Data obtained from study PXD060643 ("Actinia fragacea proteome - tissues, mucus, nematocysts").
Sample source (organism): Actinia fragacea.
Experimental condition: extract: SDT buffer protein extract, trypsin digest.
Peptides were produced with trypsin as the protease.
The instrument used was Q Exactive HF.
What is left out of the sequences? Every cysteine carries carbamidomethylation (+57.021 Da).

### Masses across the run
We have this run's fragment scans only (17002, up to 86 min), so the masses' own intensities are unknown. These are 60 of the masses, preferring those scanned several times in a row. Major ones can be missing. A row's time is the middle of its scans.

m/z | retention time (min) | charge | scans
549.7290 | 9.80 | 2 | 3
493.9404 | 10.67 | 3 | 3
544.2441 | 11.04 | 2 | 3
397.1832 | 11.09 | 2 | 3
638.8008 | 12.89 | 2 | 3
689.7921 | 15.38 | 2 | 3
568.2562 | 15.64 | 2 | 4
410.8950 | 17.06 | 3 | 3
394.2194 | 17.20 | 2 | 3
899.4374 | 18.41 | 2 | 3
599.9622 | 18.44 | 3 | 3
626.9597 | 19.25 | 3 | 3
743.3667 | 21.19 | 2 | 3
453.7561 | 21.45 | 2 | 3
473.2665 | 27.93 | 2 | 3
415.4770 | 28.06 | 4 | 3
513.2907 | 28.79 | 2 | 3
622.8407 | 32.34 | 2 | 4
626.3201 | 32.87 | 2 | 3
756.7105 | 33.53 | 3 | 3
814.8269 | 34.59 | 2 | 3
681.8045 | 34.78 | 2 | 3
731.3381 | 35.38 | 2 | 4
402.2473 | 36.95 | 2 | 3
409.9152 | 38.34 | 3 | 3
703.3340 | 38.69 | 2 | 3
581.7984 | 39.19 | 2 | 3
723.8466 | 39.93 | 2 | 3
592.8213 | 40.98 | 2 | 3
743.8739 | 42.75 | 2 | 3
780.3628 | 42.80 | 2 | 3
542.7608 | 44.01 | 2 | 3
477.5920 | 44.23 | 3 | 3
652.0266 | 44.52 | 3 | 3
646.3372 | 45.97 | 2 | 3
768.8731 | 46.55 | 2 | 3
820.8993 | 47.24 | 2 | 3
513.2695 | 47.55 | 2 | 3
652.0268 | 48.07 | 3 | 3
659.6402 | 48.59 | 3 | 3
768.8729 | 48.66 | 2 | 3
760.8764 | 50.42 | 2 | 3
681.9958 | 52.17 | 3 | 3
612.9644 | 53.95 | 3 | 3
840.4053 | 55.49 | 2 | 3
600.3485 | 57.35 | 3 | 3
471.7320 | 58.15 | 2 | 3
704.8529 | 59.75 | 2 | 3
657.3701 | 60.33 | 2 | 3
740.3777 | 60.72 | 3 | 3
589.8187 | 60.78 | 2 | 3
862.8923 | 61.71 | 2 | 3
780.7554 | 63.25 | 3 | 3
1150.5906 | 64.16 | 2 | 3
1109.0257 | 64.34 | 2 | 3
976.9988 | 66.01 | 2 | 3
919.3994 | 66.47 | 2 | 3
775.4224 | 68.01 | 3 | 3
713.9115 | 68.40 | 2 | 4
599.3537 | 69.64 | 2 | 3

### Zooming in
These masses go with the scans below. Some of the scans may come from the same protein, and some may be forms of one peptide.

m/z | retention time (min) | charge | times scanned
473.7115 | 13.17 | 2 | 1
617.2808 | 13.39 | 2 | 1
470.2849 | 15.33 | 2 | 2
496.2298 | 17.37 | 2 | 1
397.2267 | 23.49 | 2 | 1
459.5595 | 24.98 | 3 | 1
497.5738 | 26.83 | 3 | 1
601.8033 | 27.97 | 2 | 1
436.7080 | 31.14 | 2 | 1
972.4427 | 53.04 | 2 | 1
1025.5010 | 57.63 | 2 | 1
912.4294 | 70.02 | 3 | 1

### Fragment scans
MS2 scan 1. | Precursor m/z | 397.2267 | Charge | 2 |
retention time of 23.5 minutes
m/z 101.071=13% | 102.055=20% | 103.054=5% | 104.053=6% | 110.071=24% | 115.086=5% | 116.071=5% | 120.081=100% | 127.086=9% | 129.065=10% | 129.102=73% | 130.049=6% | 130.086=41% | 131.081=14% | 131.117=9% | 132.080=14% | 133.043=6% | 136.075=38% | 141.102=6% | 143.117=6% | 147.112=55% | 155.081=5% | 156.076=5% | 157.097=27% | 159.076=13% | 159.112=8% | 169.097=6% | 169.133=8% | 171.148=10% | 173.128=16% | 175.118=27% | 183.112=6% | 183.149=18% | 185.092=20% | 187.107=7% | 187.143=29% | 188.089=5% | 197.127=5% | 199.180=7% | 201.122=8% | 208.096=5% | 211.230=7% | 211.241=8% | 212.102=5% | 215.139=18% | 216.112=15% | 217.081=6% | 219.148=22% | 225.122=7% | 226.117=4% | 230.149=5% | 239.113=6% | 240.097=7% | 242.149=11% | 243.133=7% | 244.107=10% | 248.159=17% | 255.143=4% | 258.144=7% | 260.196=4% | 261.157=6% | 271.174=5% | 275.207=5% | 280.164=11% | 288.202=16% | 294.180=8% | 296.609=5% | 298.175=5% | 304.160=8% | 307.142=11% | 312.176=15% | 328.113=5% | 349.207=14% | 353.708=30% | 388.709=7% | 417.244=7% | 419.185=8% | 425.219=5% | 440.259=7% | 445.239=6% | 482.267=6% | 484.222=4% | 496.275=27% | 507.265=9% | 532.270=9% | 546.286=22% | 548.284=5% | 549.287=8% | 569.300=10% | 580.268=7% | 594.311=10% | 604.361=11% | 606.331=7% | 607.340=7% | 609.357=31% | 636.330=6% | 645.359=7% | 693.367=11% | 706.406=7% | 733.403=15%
Peak annotations: y1 +K = 147.112; y2 +T = 248.159; y3 +T = 349.207; y4 +F = 496.275; y5 +L = 609.357; y6 +P = 706.406; y6^2 = 353.708; b2 +SP = 185.092; b3 +L = 298.175; b4 +F = 445.239; b5 +T = 546.286; y1-18 = 129.102; y1-17 = 130.086; y2-18 = 230.149; b3-18 = 280.164; a2 = 157.097; precursor-17^2 = 388.709; F immonium = 120.081
Assignment: SPLFTTK
Confidence: very high
Source protein: Complement C1q subcomponent subunit B-like isoform X1 (LOC116299674, A0A6P8IDG2, Actinia tenebrosa)

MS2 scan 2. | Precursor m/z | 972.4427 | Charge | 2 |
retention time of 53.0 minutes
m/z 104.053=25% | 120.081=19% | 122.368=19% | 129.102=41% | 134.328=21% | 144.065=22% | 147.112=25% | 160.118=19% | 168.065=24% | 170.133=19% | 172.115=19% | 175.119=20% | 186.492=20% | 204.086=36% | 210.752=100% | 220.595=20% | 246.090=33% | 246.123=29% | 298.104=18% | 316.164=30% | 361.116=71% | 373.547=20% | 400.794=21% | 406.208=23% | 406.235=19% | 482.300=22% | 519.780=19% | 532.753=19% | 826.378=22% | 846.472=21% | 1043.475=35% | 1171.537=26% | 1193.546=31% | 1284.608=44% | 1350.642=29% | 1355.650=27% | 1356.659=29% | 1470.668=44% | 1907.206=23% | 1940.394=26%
Peak annotations: y1 +K = 147.112; y9 = 1043.475; y10 +Q = 1171.537; y11 +L = 1284.608; y12 +A = 1355.650; y13 +D = 1470.668; b2 +MN = 246.090; b3 +D = 361.116; y1-18 = 129.102; M immonium = 104.053; y12 isotope = 1356.659
Assignment: MNDLDALQDDHDGLLMK
Confidence: very high
Source protein: Myosin-9-like (LOC116295300, A0A6P8I228, Actinia tenebrosa)

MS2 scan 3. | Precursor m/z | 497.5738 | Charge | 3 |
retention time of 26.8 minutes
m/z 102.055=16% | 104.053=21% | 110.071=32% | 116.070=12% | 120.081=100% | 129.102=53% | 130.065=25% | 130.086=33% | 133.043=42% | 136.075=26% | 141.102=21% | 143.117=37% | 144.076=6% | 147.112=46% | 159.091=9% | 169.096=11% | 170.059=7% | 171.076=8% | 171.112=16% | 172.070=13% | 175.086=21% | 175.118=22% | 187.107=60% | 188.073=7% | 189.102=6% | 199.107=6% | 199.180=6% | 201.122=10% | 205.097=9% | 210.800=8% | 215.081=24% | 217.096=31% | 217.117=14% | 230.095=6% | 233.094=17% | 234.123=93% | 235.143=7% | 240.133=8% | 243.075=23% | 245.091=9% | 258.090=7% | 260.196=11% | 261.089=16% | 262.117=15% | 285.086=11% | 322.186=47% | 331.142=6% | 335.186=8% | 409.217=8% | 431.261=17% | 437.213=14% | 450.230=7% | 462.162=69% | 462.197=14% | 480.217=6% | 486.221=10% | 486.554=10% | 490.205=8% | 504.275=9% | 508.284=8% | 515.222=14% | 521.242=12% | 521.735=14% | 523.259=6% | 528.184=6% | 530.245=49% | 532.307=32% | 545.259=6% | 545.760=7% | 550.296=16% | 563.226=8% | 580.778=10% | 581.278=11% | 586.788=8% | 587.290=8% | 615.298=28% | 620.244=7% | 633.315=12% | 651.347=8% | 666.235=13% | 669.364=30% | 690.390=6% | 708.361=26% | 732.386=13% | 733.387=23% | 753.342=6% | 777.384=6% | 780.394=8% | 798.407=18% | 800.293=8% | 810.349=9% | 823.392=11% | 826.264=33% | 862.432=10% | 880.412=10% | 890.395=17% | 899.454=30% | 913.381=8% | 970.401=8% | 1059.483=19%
Peak annotations: y1 +K = 147.112; y2 +L = 260.196; y4 +GN = 431.261; y5 +T = 532.307; y6 +H = 669.364; y6^2 = 335.186; y7 +E = 798.407; y8 +T = 899.454; y8^2 = 450.230; y9 +C = 1059.483; y9^2 = 530.245; y10^2 +L = 586.788; y11^2 +G = 615.298; b2 +NF = 262.117; y1-18 = 129.102; y1-17 = 130.086; y7-18 = 780.394; y9-18^2 = 521.242; y9-17^2 = 521.735; b2-17 = 245.091; a2 = 234.123; internal GLC = 331.142; internal CTEH = 528.184; E immonium = 102.055; H immonium = 110.071; F immonium = 120.081; C(cam) immonium = 133.043; y10^2 isotope = 587.290
Assignment: NFGLCTEHTGNLK
Confidence: very high
Source protein: Complement C1q subcomponent subunit B-like isoform X1 (LOC116299674, A0A6P8IDG2, Actinia tenebrosa)
Another precursor seems to contribute: NGDGTIDFR, charge 2, m/z 497.73; its peaks: b2 = 172.070; y1 = 175.118; y2 = 322.186; y3 = 437.213; y4 = 550.296; y5 = 651.347; y6 = 708.361; y7 = 823.392; y8 = 880.412

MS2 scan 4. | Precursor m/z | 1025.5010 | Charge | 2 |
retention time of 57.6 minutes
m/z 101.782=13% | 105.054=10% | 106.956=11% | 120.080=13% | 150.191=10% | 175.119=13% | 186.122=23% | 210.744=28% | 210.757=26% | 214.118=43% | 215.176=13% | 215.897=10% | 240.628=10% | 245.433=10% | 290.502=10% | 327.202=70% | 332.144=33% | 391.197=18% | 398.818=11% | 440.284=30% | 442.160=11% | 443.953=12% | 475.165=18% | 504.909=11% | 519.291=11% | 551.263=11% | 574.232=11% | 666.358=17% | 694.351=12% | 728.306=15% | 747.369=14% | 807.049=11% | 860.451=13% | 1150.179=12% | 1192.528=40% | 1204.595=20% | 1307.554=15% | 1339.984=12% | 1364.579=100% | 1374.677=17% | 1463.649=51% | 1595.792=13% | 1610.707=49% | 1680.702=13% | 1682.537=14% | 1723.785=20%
Peak annotations: y1 +R = 175.119; y7 = 747.369; y8 +I = 860.451; y11 +GCD = 1192.528; y12 +D = 1307.554; y13 +G = 1364.579; y14 +V = 1463.649; y15 +F = 1610.707; y16 +L = 1723.785; b2 +NV = 214.118; b3 +I = 327.202; b4 +L = 440.284; a2 = 186.122; F immonium = 120.080
Assignment: NVILFVGDGCDINTNTAAR
Confidence: very high
Source protein: alkaline phosphatase (LOC116286225, A0A6P8GWB3, Actinia tenebrosa)

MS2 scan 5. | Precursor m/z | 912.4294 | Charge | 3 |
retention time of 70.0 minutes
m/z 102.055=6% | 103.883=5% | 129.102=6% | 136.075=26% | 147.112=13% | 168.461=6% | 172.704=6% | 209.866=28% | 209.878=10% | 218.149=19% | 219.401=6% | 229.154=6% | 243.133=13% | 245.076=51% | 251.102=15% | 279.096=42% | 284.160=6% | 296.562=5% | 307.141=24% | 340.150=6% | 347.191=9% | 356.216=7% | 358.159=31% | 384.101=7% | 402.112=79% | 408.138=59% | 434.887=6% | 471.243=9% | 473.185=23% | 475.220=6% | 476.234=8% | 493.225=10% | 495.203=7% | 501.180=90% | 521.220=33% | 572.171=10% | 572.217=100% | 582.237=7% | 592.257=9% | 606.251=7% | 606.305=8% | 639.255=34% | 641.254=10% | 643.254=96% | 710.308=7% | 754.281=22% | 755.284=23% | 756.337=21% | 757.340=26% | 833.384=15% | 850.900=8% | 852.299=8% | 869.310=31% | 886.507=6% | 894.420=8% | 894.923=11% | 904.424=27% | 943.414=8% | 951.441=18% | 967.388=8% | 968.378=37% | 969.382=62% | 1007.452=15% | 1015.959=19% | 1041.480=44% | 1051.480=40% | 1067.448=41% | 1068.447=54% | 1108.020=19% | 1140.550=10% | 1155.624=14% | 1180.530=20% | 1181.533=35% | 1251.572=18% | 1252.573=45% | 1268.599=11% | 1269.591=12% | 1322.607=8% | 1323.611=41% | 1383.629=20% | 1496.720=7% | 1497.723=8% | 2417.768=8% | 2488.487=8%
Peak annotations: y1 +K = 147.112; y2 +A = 218.149; y3 +E = 347.191; y4 +E = 476.234; y7 +LED = 833.384; y8 +A = 904.424; y9 +H = 1041.480; y10 +V = 1140.550; y11 +Q = 1268.599; y12 +D = 1383.629; y13 +L = 1496.720; y15^2 +GF = 850.900; y16^2 +S = 894.420; y17^2 +N = 951.441; y18^2 +E = 1015.959; y19^2 +A = 1051.480; y20^2 +L = 1108.020; b2 +YD = 279.096; b3 +E = 408.138; b4 +L = 521.220; y1-18 = 129.102; y11-17 = 1251.572; y18-17^2 = 1007.452; a2 = 251.102; a4 = 493.225; internal DEL-18 = 340.150; internal ELL = 356.216; internal DEL = 358.159; internal DELL = 471.243; E immonium = 102.055; Y immonium = 136.075; y16^2 isotope = 894.923; y11 isotope = 1269.591; y13 isotope = 1497.723
Assignment: YDELLAENSGFLDQVHALEDEEAK
Confidence: very high
Source protein: Myosin-9-like (LOC116295300, A0A6P8I228, Actinia tenebrosa)

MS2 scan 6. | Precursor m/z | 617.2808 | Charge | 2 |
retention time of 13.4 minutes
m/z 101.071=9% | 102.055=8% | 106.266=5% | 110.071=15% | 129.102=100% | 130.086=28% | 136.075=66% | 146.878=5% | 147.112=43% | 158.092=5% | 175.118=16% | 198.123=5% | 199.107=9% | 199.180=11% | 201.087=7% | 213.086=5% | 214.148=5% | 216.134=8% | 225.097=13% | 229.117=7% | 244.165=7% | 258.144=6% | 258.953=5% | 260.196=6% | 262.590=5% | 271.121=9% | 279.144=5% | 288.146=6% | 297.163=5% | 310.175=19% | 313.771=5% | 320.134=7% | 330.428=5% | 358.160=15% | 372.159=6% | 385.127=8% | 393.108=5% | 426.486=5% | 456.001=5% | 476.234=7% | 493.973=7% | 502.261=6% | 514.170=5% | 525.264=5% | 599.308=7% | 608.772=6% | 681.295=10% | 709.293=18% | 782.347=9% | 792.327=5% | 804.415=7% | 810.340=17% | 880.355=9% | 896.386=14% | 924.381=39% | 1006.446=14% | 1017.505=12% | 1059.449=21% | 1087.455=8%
Peak annotations: y1 +K = 147.112; y2 +Y = 310.175; y4 +TN = 525.264; b2 +MR = 288.146; b5 +EYE = 709.293; b6 +T = 810.340; b7 +N = 924.381; b8 +Y = 1087.455; y1-18 = 129.102; y1-17 = 130.086; b2-17 = 271.121; b6-18 = 792.327; a5 = 681.295; a6 = 782.347; a7 = 896.386; a8 = 1059.449; precursor-17^2 = 608.772; E immonium = 102.055; Y immonium = 136.075
Assignment: MREYETNYK
Confidence: very high
Source protein: Myosin-9-like (LOC116295300, A0A6P8I228, Actinia tenebrosa)

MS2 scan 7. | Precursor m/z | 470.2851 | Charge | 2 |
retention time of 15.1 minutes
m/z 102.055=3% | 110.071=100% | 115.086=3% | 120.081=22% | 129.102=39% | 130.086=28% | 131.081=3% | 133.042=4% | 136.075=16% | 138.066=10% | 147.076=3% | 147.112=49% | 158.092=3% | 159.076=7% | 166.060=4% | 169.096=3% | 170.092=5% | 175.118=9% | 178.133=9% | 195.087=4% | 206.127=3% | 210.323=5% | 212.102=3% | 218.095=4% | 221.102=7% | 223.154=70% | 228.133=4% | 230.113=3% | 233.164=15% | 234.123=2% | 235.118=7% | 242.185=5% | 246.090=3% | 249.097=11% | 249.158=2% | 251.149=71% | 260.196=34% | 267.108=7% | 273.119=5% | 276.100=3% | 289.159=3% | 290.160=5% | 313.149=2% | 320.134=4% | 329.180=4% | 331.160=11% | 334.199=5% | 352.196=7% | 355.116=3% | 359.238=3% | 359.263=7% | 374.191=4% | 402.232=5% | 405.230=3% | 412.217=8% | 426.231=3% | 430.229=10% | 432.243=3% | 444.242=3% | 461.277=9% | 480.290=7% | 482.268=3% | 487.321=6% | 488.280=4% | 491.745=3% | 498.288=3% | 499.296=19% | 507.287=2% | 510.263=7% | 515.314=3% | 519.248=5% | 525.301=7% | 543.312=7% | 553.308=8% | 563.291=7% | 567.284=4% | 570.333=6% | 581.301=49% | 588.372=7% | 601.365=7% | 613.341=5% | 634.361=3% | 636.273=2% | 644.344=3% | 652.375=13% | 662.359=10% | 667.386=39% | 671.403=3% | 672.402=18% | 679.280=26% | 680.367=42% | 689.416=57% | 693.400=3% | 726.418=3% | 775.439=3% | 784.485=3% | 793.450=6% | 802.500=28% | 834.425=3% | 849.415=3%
Peak annotations: y1 +K = 147.112; y2 +L = 260.196; y3 +V = 359.263; y5 +GA = 487.321; y6 +T = 588.372; y7 +T = 689.416; y8 +L = 802.500; b2 +HL = 251.149; b3 +T = 352.196; b5 +TG = 510.263; b6 +A = 581.301; b7 +V = 680.367; b8 +L = 793.450; y1-18 = 129.102; y1-17 = 130.086; y2-18 = 242.185; y7-18 = 671.403; y8-18 = 784.485; b6-18 = 563.291; b7-18 = 662.359; b8-18 = 775.439; a2 = 223.154; a5 = 482.268; a6 = 553.308; a7 = 652.375; precursor-18^2 = 461.277; internal TG-28 = 131.081; internal TG = 159.076; internal TGA-18 = 212.102; internal GAV = 228.133; internal TGA = 230.113; internal TGAV = 329.180; internal TTGA = 331.160; H immonium = 110.071
Assignment: HLTTGAVLK
Confidence: very high
Source protein: Melanotransferrin-like (LOC116294813, A0A6P8HPN3, Actinia tenebrosa)

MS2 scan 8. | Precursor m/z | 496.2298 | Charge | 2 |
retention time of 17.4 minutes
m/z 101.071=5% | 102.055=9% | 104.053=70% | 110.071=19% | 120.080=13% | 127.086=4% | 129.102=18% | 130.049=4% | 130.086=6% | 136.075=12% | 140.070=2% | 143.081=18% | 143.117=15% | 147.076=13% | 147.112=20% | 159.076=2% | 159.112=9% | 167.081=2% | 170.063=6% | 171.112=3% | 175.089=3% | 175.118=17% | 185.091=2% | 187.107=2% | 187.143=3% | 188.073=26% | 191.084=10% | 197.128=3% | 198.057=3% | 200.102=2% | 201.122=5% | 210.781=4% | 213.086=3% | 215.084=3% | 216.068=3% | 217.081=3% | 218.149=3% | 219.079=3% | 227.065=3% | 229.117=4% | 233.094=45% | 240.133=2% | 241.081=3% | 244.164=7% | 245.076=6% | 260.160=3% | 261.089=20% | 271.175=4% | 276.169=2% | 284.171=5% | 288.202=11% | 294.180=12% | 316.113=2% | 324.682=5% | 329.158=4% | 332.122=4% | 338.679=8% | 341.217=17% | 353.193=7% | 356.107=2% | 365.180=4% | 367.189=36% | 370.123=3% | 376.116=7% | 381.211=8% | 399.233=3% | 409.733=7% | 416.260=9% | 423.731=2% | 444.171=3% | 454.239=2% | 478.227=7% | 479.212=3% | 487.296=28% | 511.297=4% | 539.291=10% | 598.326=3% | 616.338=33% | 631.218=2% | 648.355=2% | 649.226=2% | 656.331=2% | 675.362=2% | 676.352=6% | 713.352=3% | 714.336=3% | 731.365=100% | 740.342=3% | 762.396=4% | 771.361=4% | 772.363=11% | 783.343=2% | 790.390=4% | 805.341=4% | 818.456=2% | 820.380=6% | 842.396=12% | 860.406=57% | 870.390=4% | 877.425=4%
Peak annotations: y1 +R = 175.118; y2 +L = 288.202; y3 +Q = 416.260; y4 +A = 487.296; y5 +E = 616.338; y6 +D = 731.365; y7 +E = 860.406; b2 +ME = 261.089; b3 +D = 376.116; y2-17 = 271.175; y3-17 = 399.233; y5-18 = 598.326; y6-18 = 713.352; y6-17 = 714.336; y7-18 = 842.396; a2 = 233.094; internal AQ = 200.102; internal ED-28 = 217.081; internal ED-18 = 227.065; internal ED = 245.076; internal DEA = 316.113; internal DEAQ = 444.171; Q immonium = 101.071; E immonium = 102.055; M immonium = 104.053
Assignment: MEDEAQLR
Confidence: very high
Source protein: Myosin-9-like (LOC116295300, A0A6P8I228, Actinia tenebrosa)

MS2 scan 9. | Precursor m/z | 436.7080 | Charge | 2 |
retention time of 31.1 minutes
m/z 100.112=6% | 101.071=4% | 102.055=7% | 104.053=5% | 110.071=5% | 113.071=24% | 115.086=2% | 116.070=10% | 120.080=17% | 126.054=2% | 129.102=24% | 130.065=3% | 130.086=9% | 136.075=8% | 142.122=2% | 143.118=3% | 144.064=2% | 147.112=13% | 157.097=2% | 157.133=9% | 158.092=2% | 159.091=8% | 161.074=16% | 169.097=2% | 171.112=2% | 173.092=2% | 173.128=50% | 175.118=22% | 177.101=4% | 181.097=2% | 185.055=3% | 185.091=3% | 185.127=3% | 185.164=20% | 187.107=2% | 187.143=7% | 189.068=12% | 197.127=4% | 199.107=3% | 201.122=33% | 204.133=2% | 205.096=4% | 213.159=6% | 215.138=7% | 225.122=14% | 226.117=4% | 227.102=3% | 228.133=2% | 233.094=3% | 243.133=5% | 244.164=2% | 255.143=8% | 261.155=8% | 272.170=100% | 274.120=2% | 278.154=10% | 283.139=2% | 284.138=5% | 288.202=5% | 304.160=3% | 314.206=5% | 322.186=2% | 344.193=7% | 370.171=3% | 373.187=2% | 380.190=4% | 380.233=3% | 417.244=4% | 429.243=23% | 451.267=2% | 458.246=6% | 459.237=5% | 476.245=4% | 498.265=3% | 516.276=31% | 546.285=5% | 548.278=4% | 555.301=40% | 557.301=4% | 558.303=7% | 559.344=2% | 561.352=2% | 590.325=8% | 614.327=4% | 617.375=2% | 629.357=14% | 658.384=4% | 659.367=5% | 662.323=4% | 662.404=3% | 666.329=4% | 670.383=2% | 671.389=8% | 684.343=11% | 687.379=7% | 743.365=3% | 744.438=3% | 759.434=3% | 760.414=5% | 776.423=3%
Peak annotations: y1 +R = 175.118; y2 +P = 272.170; y3 +W = 458.246; y4 +P = 555.301; y4^2 = 278.154; y5 +E = 684.343; b2 +GM = 189.068; y1-17 = 158.092; y2-17 = 255.143; y5-18 = 666.329; a2 = 161.074; E immonium = 102.055; M immonium = 104.053; W immonium = 159.091
Assignment: GMEPWPR
Confidence: moderate
Source protein: Myosin-9-like (LOC116295300, A0A6P8I228, Actinia tenebrosa), if the peptide is right

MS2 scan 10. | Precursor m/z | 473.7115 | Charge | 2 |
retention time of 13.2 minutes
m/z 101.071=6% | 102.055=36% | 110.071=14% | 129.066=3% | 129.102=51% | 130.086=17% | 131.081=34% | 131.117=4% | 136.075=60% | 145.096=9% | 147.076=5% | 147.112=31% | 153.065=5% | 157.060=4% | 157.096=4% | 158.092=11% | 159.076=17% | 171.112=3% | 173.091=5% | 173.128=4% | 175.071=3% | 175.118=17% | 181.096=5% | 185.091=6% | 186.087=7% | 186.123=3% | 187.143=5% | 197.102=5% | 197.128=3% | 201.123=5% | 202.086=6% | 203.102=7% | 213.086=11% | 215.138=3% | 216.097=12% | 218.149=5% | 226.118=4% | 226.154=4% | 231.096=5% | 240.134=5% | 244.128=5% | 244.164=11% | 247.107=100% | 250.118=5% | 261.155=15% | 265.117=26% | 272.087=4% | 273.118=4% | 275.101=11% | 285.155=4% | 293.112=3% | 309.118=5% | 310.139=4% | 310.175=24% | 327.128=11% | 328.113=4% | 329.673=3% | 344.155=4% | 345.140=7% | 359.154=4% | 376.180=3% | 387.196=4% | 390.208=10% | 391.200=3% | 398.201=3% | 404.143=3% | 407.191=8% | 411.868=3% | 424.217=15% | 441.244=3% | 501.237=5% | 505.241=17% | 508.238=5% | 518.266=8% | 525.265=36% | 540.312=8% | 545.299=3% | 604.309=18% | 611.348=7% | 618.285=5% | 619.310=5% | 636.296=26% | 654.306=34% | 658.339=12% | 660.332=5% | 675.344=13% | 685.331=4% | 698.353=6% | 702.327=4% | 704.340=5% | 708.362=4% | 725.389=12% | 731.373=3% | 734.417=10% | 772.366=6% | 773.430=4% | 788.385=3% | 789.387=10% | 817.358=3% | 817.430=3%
Against scan 6, this peptide measures about 287.14 Da lighter. The peaks in common include that scan's y1, y2 and y4.
Peak annotations: y1 +K = 147.112; y2 +Y = 310.175; y3 +N = 424.217; y4 +T = 525.265; y5 +E = 654.306; b2 +EY = 293.112; y1-18 = 129.102; y1-17 = 130.086; y3-17 = 407.191; y4-17 = 508.238; y5-18 = 636.296; b2-18 = 275.101; b3-18 = 404.143; a1 = 102.055; a2 = 265.117; internal ETN-18 = 327.128; internal ETN = 345.140; Y immonium = 136.075
Assignment: EYETNYK
Confidence: very high
Source protein: Myosin-9-like (LOC116295300, A0A6P8I228, Actinia tenebrosa)

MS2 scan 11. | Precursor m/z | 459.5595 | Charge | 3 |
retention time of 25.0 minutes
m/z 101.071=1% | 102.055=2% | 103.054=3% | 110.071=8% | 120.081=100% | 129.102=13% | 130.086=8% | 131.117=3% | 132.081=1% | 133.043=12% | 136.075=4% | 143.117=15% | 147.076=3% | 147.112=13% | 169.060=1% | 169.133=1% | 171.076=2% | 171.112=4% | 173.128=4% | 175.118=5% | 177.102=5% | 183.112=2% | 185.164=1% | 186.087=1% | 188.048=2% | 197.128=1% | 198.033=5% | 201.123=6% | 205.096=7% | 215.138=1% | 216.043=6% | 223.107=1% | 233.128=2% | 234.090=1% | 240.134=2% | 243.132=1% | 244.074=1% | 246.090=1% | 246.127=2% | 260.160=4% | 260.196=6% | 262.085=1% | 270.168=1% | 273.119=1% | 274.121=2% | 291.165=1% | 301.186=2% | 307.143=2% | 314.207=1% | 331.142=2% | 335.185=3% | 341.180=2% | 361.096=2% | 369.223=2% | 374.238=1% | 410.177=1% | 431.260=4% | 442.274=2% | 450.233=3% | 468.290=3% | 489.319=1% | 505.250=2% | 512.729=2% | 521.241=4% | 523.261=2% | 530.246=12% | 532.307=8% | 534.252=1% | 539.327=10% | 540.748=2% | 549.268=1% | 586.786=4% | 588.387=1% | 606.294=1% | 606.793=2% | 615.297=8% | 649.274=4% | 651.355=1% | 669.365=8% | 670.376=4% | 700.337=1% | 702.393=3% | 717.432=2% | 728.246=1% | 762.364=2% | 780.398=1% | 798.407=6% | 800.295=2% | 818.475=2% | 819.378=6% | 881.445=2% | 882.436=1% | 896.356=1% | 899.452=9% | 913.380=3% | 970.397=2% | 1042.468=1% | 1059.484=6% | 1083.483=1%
Relative to scan 3, this peptide measures about 114.04 Da lighter. Recurring here: that scan's y6^2, y7, y8, y8^2, y9, y9^2, y10^2 and y11^2.
Peak annotations: y1 +K = 147.112; y2 +L = 260.196; y3 +N = 374.238; y4 +G = 431.260; y5 +T = 532.307; y6 +H = 669.365; y6^2 = 335.185; y7 +E = 798.407; y8 +T = 899.452; y8^2 = 450.233; y9 +C = 1059.484; y9^2 = 530.246; y10^2 +L = 586.786; y11^2 +G = 615.297; b2 +FG = 205.096; y1-18 = 129.102; y1-17 = 130.086; y6-18 = 651.355; y7-18 = 780.398; y8-18 = 881.445; y8-17 = 882.436; y9-18^2 = 521.241; y11-18^2 = 606.294; a2 = 177.102; internal GL-28 = 143.117; internal GL = 171.112; internal CT-28 = 234.090; internal CT-18 = 244.074; internal LC-28 = 246.127; internal CT = 262.085; internal TGN = 273.119; internal LC = 274.121; internal GLC = 331.142; internal HTGN = 410.177; E immonium = 102.055; H immonium = 110.071; F immonium = 120.081; C(cam) immonium = 133.043
Assignment: FGLCTEHTGNLK
Confidence: very high
Source protein: Complement C1q subcomponent subunit B-like isoform X1 (LOC116299674, A0A6P8IDG2, Actinia tenebrosa)

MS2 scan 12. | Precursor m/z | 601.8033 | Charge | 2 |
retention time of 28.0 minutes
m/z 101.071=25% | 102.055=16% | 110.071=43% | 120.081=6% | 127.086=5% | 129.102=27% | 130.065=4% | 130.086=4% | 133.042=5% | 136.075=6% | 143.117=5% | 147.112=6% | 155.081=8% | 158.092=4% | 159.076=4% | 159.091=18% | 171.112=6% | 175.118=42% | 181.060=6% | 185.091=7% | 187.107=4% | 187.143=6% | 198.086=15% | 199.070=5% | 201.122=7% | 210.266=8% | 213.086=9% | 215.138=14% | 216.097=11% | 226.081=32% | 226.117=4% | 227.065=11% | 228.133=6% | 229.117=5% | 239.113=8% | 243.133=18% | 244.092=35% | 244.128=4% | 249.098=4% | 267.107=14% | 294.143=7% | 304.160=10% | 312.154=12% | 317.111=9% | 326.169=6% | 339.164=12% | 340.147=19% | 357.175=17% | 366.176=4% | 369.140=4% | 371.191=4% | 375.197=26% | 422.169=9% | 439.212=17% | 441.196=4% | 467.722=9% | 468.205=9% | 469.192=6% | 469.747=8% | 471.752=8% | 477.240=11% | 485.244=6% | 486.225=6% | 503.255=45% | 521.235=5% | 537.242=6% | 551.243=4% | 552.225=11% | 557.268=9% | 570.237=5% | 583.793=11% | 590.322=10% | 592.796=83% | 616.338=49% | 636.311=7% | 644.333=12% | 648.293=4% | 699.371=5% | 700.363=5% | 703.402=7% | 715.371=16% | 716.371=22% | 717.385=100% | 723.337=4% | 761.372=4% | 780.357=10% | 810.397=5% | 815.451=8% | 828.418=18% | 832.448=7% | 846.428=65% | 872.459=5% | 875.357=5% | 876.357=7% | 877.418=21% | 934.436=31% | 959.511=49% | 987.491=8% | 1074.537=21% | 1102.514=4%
Peak annotations: y1 +R = 175.118; y2 +E = 304.160; y3 +A = 375.197; y4 +Q = 503.255; y5 +L = 616.338; y6 +T = 717.385; y7 +E = 846.428; y8 +L = 959.511; y9 +D = 1074.537; b2 +QD = 244.092; b3 +L = 357.175; y1-17 = 158.092; y4-18 = 485.244; y6-18 = 699.371; b2-18 = 226.081; b2-17 = 227.065; b3-18 = 339.164; b3-17 = 340.147; b4-18 = 468.205; b4-17 = 469.192; b5-17 = 570.237; b7-18 = 810.397; a1 = 101.071; a2 = 216.097; precursor-18^2 = 592.796; internal TL-28 = 187.143; internal DL-28 = 201.122; internal TL = 215.138; internal DL = 229.117; internal LE = 243.133; E immonium = 102.055
Assignment: QDLETLQAER
Confidence: very high
Source protein: Myosin-9-like (LOC116295300, A0A6P8I228, Actinia tenebrosa)

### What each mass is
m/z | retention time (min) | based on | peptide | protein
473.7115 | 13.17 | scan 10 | EYETNYK | Myosin-9-like (A0A6P8I228)
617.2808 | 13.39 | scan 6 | MREYETNYK | Myosin-9-like (A0A6P8I228)
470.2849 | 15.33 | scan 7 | HLTTGAVLK | Melanotransferrin-like (A0A6P8HPN3)
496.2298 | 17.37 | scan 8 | MEDEAQLR | Myosin-9-like (A0A6P8I228)
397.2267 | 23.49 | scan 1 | SPLFTTK | Complement C1q subcomponent subunit B-like isoform X1 (A0A6P8IDG2)
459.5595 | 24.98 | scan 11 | FGLCTEHTGNLK | Complement C1q subcomponent subunit B-like isoform X1 (A0A6P8IDG2)
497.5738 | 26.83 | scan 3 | NFGLCTEHTGNLK | Complement C1q subcomponent subunit B-like isoform X1 (A0A6P8IDG2)
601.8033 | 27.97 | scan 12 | QDLETLQAER | Myosin-9-like (A0A6P8I228)
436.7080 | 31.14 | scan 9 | GMEPWPR (uncertain) | Myosin-9-like (A0A6P8I228), if the peptide is right
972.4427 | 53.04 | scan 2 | MNDLDALQDDHDGLLMK | Myosin-9-like (A0A6P8I228)
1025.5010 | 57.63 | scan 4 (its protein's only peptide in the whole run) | NVILFVGDGCDINTNTAAR | alkaline phosphatase (A0A6P8GWB3) (rests on one peptide)
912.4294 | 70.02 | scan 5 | YDELLAENSGFLDQVHALEDEEAK | Myosin-9-like (A0A6P8I228)

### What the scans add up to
- Scans 1, 3 and 11: 3 peptides of Complement C1q subcomponent subunit B-like isoform X1 (LOC116299674, A0A6P8IDG2, Actinia tenebrosa). These scans cover residues 177-189 and 197-203 of its 263 residues.
- Scans 2, 5, 6, 8, 10 and 12: 6 peptides of Myosin-9-like (LOC116295300, A0A6P8I228, Actinia tenebrosa). These scans cover residues 305-314, 356-372, 380-403, 453-461 and 1454-1461 of its 1544 residues. Scan 9 may belong here too.